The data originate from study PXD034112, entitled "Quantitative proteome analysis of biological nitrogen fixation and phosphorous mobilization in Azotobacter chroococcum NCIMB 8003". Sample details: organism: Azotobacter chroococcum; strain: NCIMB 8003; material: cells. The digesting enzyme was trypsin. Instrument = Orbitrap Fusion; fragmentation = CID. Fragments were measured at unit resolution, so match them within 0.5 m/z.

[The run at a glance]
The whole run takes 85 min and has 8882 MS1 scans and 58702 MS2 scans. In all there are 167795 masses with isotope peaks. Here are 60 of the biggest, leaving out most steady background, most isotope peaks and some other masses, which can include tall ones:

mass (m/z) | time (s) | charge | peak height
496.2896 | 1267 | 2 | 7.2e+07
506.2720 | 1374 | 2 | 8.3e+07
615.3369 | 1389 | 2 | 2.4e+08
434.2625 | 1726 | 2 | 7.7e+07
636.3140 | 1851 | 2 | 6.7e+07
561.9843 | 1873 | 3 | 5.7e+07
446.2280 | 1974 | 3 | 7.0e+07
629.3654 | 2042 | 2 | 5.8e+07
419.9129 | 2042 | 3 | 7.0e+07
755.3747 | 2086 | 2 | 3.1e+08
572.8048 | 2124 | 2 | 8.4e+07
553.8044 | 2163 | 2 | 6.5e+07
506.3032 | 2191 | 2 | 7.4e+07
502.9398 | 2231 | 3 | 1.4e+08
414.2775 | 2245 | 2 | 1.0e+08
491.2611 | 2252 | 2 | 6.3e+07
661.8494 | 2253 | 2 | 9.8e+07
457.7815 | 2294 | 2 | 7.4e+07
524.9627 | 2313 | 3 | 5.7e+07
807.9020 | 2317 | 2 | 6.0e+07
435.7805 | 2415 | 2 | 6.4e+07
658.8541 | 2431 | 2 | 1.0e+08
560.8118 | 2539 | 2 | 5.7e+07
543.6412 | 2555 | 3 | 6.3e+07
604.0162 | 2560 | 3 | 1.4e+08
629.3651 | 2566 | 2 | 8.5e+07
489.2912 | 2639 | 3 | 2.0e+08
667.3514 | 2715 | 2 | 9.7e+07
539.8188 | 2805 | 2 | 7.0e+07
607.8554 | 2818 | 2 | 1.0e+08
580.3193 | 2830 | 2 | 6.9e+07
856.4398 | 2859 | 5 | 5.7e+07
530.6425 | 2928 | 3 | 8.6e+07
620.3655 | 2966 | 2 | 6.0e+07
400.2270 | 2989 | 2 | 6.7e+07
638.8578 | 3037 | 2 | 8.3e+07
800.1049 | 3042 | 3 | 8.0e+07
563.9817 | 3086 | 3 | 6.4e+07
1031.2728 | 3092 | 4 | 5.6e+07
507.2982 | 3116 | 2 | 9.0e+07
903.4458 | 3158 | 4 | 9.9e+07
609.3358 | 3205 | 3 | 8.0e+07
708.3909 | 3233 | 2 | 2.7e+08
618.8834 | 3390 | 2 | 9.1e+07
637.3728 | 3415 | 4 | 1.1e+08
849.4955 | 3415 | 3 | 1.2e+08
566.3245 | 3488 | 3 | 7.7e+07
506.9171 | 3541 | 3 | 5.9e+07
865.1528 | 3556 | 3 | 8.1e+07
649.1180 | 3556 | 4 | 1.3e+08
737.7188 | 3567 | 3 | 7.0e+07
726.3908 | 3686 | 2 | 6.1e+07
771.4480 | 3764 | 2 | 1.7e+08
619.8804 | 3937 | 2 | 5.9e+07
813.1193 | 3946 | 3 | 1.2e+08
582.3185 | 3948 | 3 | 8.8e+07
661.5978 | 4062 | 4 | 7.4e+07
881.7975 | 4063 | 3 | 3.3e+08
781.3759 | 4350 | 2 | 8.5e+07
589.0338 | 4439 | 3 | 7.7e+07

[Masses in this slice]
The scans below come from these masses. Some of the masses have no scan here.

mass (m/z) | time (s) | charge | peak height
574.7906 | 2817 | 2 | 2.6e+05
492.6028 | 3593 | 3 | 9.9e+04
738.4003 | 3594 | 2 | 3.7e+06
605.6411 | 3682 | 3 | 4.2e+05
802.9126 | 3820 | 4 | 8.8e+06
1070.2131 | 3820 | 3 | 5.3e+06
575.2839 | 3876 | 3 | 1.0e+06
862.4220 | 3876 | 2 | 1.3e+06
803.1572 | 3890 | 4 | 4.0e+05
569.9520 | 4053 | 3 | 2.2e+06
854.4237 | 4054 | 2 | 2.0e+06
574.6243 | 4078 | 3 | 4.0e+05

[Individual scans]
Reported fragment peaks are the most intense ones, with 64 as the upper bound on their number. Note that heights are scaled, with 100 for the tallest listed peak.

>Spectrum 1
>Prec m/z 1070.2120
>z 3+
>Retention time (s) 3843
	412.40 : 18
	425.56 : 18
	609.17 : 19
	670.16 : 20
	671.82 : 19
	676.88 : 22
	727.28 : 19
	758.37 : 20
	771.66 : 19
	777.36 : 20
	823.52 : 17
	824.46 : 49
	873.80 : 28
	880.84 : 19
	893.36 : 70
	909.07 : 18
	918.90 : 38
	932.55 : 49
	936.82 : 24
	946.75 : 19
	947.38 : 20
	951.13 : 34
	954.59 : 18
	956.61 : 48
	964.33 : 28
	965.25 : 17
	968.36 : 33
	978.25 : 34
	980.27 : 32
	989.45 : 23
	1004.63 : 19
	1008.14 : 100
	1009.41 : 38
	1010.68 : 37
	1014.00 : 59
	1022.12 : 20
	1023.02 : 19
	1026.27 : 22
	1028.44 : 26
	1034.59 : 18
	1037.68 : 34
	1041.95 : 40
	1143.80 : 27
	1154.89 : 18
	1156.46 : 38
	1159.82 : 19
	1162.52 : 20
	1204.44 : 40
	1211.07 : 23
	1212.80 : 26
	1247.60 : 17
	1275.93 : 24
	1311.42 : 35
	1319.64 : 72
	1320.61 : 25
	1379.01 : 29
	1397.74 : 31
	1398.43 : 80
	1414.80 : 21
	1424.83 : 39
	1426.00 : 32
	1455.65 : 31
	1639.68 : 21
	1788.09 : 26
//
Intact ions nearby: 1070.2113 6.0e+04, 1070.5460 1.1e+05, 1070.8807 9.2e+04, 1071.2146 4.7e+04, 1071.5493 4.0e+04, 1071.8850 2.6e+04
Possible identities:
* STLLGVAQENGIKIPFEC[Carbamidomethyl]QDGKC[Carbamidomethyl]GSC[Carbamidomethyl]LVK (probable)
Labelled peaks: y15(2+) (893.36) | y8 (951.13) | y9 (1008.14) | b13 (1311.42) | y23(2+) (1319.64) | y25(2+) (1397.74)

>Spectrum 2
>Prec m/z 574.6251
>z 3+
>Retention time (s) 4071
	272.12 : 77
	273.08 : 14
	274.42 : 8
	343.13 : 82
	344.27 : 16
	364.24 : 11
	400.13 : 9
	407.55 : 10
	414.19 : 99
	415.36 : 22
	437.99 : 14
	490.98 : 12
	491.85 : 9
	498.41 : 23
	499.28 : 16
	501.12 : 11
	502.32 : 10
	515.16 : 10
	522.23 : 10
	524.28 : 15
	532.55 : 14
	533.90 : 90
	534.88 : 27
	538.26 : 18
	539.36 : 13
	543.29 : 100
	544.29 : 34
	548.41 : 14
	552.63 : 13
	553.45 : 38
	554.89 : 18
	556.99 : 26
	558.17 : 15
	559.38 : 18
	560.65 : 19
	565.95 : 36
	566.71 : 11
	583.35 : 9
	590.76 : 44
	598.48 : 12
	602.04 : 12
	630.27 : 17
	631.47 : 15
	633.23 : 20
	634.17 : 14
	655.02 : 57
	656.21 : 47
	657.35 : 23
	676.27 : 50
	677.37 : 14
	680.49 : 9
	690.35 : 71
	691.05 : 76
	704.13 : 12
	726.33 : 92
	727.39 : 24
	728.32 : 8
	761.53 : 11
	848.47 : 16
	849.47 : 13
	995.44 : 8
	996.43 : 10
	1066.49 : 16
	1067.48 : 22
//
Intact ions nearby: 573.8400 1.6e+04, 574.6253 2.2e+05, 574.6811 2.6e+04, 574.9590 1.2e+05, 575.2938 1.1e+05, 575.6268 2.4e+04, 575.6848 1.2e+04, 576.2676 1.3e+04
Possible identities:
* MAE[Methyl]C[Carbamidomethyl]GITAFALEAAPR (favoured)
Labelled peaks: y2 (272.12) | y3 (343.13) | y7(2+) (364.24) | y4 (414.19) | y4 isotope (415.36) | y8(2+) (437.99) | b9(2+) (498.41) | y10(2+) (524.28) | b10(2+) (533.90) | y5 (543.29) | y5 isotope (544.29) | b11(2+) (590.76) | b12(2+) (655.02) | b6 (676.27) | b6 isotope (677.37) | b13(2+) (690.35) | b14(2+) (726.33) | y7 (727.39) | y7 isotope (728.32) | b9 (995.44) | b10 (1066.49)

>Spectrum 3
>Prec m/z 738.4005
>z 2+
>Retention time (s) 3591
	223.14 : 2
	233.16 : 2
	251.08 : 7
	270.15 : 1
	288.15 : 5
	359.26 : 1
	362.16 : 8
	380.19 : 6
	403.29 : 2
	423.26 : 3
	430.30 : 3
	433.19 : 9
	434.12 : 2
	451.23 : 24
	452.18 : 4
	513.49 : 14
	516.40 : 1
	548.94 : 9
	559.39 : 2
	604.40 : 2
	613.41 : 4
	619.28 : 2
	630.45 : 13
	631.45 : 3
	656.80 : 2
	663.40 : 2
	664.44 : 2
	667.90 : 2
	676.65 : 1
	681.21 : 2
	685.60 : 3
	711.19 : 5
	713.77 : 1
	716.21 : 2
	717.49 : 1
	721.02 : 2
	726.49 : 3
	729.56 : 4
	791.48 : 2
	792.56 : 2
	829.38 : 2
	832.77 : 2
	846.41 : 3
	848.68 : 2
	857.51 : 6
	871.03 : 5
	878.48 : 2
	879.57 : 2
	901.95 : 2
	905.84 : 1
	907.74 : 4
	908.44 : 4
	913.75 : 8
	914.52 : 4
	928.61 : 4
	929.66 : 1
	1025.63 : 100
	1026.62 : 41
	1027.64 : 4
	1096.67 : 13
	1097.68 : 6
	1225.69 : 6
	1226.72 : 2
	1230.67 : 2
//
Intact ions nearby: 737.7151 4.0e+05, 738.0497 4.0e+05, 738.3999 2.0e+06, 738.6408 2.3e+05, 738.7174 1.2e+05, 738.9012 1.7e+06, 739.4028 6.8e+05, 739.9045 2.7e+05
Possible identities:
* YSEAPANIAEAIVK (secure)
Labelled peaks: a2 (223.14) | b2-H2O (233.16) | b2 (251.08) | y3 (359.26) | b3-H2O (362.16) | b3 (380.19) | a4 (423.26) | y4 (430.30) | b4-H2O (433.19) | b4-H2O isotope (434.12) | b4 (451.23) | b4 isotope (452.18) | y10(2+) (513.49) | y11(2+) (548.94) | y5 (559.39) | y6 (630.45) | y6 isotope (631.45) | y7-NH3 (726.49) | precursor-H2O(2+) (729.56) | b8 (846.41) | y8 (857.51) | y9 (928.61) | y9 isotope (929.66) | y10 (1025.63) | y10 isotope (1026.62) | y11 (1096.67) | y11 isotope (1097.68) | y12 (1225.69) | y12 isotope (1226.72) | b12 (1230.67)

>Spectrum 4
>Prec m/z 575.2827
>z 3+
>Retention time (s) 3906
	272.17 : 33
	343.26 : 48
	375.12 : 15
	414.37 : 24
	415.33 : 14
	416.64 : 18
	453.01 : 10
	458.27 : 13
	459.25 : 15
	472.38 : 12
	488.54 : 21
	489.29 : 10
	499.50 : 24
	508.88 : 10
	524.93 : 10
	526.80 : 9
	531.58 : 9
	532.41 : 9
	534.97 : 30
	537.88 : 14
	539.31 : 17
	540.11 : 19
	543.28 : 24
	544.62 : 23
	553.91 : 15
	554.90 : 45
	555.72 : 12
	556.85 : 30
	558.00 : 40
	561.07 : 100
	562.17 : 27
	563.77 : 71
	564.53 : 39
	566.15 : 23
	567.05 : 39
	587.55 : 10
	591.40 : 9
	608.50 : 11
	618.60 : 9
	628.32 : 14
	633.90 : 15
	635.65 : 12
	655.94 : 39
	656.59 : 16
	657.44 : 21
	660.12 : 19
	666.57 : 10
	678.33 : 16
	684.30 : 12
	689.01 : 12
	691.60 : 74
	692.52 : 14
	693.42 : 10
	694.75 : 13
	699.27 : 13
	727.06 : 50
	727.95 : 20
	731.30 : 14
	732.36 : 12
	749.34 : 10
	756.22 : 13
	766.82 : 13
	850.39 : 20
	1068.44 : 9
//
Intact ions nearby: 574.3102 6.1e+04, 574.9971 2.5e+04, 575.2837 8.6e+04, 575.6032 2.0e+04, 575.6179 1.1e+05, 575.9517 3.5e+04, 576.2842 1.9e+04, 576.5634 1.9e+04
Possible identities:
* M[Oxidation]AEC[Carbamidomethyl]GITAFALEAAPR (probable)
Labelled peaks: y2 (272.17) | y3 (343.26) | y4 (414.37) | b9(2+) (499.50) | b10(2+) (534.97) | y5 (543.28) | b11(2+) (591.40) | b12(2+) (655.94) | b6 (678.33) | y13(2+) (689.01) | b13(2+) (691.60) | b14(2+) (727.06) | b8 (850.39) | b10 (1068.44)

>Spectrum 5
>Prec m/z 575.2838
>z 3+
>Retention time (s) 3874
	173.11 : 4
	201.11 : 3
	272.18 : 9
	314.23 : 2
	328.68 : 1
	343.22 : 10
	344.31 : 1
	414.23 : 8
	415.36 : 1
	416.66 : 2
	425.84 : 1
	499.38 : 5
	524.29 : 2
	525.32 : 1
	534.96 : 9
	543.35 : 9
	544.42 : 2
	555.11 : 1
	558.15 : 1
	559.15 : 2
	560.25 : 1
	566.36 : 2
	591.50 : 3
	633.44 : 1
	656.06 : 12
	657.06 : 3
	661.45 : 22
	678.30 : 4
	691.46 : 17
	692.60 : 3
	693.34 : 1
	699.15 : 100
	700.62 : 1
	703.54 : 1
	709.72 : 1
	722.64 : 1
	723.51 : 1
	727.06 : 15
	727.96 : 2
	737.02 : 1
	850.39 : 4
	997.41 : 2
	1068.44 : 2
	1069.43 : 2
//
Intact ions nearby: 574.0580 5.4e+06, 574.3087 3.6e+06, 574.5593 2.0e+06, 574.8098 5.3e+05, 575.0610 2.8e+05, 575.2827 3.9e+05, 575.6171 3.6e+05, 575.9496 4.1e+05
The same precursor as scan 4. Shared peaks include scan 4's b11(2+), b12(2+), b13(2+), b14(2+), y2, y3, y4 and y5.
Possible identities:
* M[Oxidation]AEC[Carbamidomethyl]GITAFALEAAPR (secure)
Labelled peaks: b2-H2O (201.11) | y2 (272.18) | y3 (343.22) | y4 (414.23) | y4 isotope (415.36) | b8-H2O(2+) (416.66) | b9(2+) (499.38) | b10(2+) (534.96) | y5 (543.35) | y5 isotope (544.42) | b11(2+) (591.50) | b12(2+) (656.06) | b6 (678.30) | b13(2+) (691.46) | b14(2+) (727.06) | b8 (850.39) | b9 (997.41) | b10 (1068.44) | b10 isotope (1069.43)

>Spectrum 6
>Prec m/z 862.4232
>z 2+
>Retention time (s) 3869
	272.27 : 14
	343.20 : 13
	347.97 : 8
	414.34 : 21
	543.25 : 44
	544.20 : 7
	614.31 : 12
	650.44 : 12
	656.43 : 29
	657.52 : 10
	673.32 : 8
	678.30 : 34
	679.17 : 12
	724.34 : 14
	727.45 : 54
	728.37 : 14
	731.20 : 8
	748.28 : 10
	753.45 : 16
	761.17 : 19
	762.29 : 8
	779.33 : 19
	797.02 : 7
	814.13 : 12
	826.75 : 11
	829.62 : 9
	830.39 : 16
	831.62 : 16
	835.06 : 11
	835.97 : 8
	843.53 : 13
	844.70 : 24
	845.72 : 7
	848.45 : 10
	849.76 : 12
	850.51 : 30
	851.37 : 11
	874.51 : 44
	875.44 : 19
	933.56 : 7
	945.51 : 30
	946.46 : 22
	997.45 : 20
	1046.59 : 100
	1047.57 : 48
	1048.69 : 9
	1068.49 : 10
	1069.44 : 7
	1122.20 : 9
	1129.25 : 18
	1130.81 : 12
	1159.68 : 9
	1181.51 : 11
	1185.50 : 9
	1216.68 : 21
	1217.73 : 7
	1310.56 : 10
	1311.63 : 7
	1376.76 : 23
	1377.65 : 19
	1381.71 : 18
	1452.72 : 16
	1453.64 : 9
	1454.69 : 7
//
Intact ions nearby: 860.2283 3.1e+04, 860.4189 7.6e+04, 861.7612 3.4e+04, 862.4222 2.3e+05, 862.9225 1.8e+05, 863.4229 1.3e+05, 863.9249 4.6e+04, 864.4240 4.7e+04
Same neutral mass as scan 5, at another charge and at about the same time. The peaks in common include scan 5's b6, b8, b9, b10, y2, y3, y4 and y5.
Possible identities:
* M[Oxidation]AEC[Carbamidomethyl]GITAFALEAAPR (secure)
Labelled peaks: y2 (272.27) | y3 (343.20) | y4 (414.34) | y5 (543.25) | y5 isotope (544.20) | y6 (656.43) | y6 isotope (657.52) | b6 (678.30) | b6 isotope (679.17) | y7 (727.45) | y7 isotope (728.37) | y14(2+) (753.45) | b7 (779.33) | b8 (850.51) | b8 isotope (851.37) | y8 (874.51) | y8 isotope (875.44) | y9 (945.51) | y9 isotope (946.46) | b9 (997.45) | y10 (1046.59) | y10 isotope (1047.57) | b10 (1068.49) | b10 isotope (1069.44) | y11 (1159.68) | b11 (1181.51) | y12 (1216.68) | y12 isotope (1217.73) | b12 (1310.56) | b12 isotope (1311.63) | y13 (1376.76) | y13 isotope (1377.65) | b13 (1381.71) | b14 (1452.72) | b14 isotope (1453.64)

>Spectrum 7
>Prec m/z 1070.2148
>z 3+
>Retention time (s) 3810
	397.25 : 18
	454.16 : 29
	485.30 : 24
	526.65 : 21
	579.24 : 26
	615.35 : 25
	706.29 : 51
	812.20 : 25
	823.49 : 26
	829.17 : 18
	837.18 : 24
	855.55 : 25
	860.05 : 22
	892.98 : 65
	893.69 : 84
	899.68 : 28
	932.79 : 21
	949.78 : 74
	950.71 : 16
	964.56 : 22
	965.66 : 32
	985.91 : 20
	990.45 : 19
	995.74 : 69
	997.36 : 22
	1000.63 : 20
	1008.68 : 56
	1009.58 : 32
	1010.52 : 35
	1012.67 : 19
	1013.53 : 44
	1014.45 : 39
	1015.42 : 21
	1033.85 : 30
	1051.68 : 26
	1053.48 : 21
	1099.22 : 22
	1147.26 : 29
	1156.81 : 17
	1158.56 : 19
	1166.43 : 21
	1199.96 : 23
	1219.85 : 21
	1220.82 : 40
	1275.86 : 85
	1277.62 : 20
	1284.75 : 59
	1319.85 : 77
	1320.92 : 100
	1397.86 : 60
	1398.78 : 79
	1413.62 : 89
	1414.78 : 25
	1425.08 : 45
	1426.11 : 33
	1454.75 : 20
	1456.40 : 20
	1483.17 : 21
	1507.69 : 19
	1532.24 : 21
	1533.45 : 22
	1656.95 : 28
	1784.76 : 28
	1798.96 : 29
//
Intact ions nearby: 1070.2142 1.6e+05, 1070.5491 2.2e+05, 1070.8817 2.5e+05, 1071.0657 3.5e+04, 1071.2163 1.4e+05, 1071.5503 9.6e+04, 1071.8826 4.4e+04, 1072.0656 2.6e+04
The same precursor as scan 1. Recurring here: scan 1's y15(2+), y23(2+) and y25(2+).
Possible identities:
* STLLGVAQENGIKIPFEC[Carbamidomethyl]QDGKC[Carbamidomethyl]GSC[Carbamidomethyl]LVK (probable)
Labelled peaks: b4-H2O (397.25) | y7 (823.49) | y15(2+) (892.98) | b9 or b17(2+) (899.68) | y16(2+) (949.78) | b10-H2O (995.74) | y9 (1008.68) | y9 isotope (1009.58) | y17(2+) or b10 (1013.53) | y23(2+) (1319.85) | y25(2+) (1397.86) | b14 (1425.08) | b14 isotope (1426.11) | b28(2+) (1532.24) | y15 (1784.76)

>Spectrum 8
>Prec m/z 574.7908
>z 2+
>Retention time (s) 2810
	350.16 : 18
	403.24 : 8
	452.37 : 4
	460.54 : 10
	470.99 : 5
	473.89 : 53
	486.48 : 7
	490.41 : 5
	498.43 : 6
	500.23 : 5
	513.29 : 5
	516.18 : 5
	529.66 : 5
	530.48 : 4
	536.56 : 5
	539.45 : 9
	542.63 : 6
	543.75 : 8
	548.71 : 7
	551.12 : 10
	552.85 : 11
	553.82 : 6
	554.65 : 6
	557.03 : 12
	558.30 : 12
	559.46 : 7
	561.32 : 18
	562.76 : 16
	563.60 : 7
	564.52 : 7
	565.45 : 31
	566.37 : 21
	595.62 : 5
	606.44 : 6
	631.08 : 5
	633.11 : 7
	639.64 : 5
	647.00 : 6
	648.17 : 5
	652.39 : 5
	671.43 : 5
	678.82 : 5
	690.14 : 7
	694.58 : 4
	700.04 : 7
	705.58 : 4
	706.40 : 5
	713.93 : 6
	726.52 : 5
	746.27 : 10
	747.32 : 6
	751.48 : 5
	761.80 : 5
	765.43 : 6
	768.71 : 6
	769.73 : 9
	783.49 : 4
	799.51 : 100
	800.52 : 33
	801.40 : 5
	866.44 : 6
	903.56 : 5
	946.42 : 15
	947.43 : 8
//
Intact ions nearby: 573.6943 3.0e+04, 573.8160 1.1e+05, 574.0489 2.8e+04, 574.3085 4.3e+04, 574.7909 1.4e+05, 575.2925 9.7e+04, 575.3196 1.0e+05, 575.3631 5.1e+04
Possible identities:
* AMM[Oxidation]PWIAANK (secure)
Labelled peaks: b3 (350.16) | y4 (403.24) | y8(2+) (473.89) | y9(2+) (539.45) | precursor-H2O(2+) (565.45) | b5 (633.11) | b6 (746.27) | b6 isotope (747.32) | y7 (799.51) | y7 isotope (800.52) | y8 (946.42) | y8 isotope (947.43)

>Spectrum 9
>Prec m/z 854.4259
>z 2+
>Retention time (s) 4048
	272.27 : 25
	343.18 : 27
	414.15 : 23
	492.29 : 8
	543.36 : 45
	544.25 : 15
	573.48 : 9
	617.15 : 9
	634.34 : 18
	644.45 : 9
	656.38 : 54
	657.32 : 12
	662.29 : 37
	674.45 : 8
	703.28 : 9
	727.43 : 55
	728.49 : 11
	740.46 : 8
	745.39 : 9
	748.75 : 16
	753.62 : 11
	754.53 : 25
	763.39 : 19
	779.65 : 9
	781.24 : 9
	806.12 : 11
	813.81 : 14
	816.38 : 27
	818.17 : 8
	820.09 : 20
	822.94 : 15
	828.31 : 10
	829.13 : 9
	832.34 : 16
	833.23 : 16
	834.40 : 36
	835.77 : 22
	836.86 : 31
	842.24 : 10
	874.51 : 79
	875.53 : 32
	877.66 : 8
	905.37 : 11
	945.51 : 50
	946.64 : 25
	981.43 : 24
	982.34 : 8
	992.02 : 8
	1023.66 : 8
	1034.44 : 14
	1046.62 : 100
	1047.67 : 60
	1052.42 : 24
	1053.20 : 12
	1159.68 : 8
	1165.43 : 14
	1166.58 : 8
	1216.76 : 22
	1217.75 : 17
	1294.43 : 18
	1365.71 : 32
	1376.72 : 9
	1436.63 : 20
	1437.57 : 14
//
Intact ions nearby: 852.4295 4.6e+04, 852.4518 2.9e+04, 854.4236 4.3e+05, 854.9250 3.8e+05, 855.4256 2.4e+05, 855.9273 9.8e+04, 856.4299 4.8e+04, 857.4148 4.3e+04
Relative to scan 4, this peptide measures about 15.99 Da lighter. Recurring here: that scan's y2, y3, y4 and y5. Moved by the same mass: scan 4's b6 to 662.29, b8 to 834.40, b10 to 1052.42.
Possible identities:
* MAEC[Carbamidomethyl]GITAFALEAAPR (secure)
Labelled peaks: y2 (272.27) | y3 (343.18) | y4 (414.15) | b4 (492.29) | y5 (543.36) | y5 isotope (544.25) | a6 (634.34) | y6 (656.38) | y6 isotope (657.32) | b6 (662.29) | y7 (727.43) | y7 isotope (728.49) | b7-H2O (745.39) | y14(2+) (753.62) | b7 (763.39) | b8-H2O (816.38) | b8 (834.40) | y8 (874.51) | y8 isotope (875.53) | y9 (945.51) | y9 isotope (946.64) | b9 (981.43) | b9 isotope (982.34) | b10-H2O (1034.44) | y10 (1046.62) | y10 isotope (1047.67) | b10 (1052.42) | y11 (1159.68) | b11 (1165.43) | b11 isotope (1166.58) | y12 (1216.76) | y12 isotope (1217.75) | b13 (1365.71) | y13 (1376.72) | b14 (1436.63) | b14 isotope (1437.57)

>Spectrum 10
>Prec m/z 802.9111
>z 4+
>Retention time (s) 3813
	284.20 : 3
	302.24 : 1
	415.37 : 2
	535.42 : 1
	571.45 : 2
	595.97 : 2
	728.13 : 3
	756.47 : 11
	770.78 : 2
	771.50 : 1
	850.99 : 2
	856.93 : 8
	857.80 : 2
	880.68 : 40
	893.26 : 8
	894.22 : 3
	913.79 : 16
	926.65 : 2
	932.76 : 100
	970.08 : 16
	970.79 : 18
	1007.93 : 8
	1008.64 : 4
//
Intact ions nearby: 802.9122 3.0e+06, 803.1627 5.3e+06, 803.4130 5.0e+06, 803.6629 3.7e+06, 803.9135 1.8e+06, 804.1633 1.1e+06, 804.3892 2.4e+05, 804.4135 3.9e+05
Possible identities:
* STLLGVAQENGIKIPFEC[Carbamidomethyl]QDGKC[Carbamidomethyl]GSC[Carbamidomethyl]LVK (probable)
Labelled peaks: b3-H2O (284.20) | b3 (302.24) | b4 (415.37) | b6 (571.45) | y15(3+) (595.97) | y15(2+) (893.26) | y26(3+) (970.08) | b18-H2O(2+) (970.79) | y27(3+) (1007.93) | y9 (1008.64)

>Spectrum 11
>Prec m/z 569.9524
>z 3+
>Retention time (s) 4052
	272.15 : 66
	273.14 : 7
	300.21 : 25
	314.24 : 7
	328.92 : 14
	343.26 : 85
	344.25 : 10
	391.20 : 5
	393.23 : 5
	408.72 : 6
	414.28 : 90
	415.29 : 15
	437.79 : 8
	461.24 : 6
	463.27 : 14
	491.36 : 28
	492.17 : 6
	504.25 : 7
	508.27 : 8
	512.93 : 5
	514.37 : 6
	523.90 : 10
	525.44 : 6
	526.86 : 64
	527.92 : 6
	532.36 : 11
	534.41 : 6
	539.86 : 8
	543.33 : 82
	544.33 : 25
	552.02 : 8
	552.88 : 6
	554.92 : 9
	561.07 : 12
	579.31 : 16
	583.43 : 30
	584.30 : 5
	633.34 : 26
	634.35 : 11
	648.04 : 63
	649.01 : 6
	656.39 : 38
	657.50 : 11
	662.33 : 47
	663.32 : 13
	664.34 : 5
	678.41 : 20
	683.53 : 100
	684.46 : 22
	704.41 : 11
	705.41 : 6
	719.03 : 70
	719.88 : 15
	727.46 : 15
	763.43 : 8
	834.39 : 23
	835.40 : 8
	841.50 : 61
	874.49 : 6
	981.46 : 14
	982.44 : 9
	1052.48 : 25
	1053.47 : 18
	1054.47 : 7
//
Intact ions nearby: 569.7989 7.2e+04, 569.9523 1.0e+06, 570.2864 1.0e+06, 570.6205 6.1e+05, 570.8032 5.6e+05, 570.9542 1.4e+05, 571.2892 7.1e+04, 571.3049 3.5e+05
The same neutral mass as scan 9, in a different charge state and at about the same time. The peaks in common include scan 9's b10, y2, y3, y4, y5, y6, y7 and y8.
Possible identities:
* MAEC[Carbamidomethyl]GITAFALEAAPR (secure)
Labelled peaks: y2 (272.15) | b3-H2O (314.24) | y6(2+) (328.92) | y3 (343.26) | b8-H2O(2+) (408.72) | y4 (414.28) | y4 isotope (415.29) | y8(2+) (437.79) | b9(2+) (491.36) | y10(2+) (523.90) | b10(2+) (526.86) | y5 (543.33) | y5 isotope (544.33) | b11(2+) (583.43) | b12(2+) (648.04) | y6 (656.39) | y6 isotope (657.50) | b6 (662.33) | b6 isotope (663.32) | b13(2+) (683.53) | b14(2+) (719.03) | y7 (727.46) | b7 (763.43) | b8 (834.39) | b8 isotope (835.40) | y8 (874.49) | b9 (981.46) | b9 isotope (982.44) | b10 (1052.48) | b10 isotope (1053.47)

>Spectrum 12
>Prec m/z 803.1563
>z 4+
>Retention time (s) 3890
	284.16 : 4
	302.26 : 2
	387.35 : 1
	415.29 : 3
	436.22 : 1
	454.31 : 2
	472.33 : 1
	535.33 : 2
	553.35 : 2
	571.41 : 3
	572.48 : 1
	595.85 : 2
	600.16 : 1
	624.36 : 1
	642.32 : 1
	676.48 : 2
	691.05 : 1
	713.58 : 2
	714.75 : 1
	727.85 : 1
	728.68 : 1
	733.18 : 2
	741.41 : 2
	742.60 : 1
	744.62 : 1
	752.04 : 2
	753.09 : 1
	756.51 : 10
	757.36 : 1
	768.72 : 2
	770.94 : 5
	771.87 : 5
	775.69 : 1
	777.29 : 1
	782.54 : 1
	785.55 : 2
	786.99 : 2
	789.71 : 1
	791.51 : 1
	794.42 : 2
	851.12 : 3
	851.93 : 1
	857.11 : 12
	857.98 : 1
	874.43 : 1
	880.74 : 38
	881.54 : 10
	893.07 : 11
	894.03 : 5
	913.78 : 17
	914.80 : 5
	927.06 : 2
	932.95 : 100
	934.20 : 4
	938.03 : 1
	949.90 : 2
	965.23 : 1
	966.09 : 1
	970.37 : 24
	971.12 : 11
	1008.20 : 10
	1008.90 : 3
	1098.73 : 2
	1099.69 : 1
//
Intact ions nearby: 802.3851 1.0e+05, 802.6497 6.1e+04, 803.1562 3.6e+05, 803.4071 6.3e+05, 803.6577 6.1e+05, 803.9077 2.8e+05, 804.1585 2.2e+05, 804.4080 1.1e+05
Relative to scan 10, this peptide measures about 0.98 Da heavier. The peaks in common include scan 10's b3, b4, b6, y15(2+), y15(3+), y26(3+) and y27(3+).
Possible identities:
* STLLGVAQEN[Deamidated]GIKIPFEC[Carbamidomethyl]QDGKC[Carbamidomethyl]GSC[Carbamidomethyl]LVK (favoured)
* STLLGVAQ[Deamidated]ENGIKIPFEC[Carbamidomethyl]QDGKC[Carbamidomethyl]GSC[Carbamidomethyl]LVK (outside chance)
Labelled peaks for the leading candidate: b3-H2O (284.16) | b3 (302.26) | b4 (415.29) | b5-H2O (454.31) | b6 (571.41) | b6 isotope (572.48) | y15(3+) (595.85) | y13(2+) (770.94) | y22(3+) (857.11) | y23(3+) (880.74) | y15(2+) (893.07) | y24(3+) (913.78) | y26(3+) (970.37) | b18-H2O(2+) (971.12) | y27(3+) (1008.20)

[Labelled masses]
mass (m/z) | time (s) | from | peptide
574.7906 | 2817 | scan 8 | AMM[Oxidation]PWIAANK
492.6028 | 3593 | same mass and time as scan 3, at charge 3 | YSEAPANIAEAIVK
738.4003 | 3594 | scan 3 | YSEAPANIAEAIVK
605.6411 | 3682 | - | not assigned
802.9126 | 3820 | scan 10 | STLLGVAQENGIKIPFEC[Carbamidomethyl]QDGKC[Carbamidomethyl]GSC[Carbamidomethyl]LVK
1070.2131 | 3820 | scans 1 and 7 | STLLGVAQENGIKIPFEC[Carbamidomethyl]QDGKC[Carbamidomethyl]GSC[Carbamidomethyl]LVK
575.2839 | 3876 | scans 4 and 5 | M[Oxidation]AEC[Carbamidomethyl]GITAFALEAAPR
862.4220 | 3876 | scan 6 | M[Oxidation]AEC[Carbamidomethyl]GITAFALEAAPR
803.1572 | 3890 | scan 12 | STLLGVAQEN[Deamidated]GIKIPFEC[Carbamidomethyl]QDGKC[Carbamidomethyl]GSC[Carbamidomethyl]LVK (site uncertain)
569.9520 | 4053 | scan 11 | MAEC[Carbamidomethyl]GITAFALEAAPR
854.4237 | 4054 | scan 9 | MAEC[Carbamidomethyl]GITAFALEAAPR
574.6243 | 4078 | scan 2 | MAE[Methyl]C[Carbamidomethyl]GITAFALEAAPR (uncertain)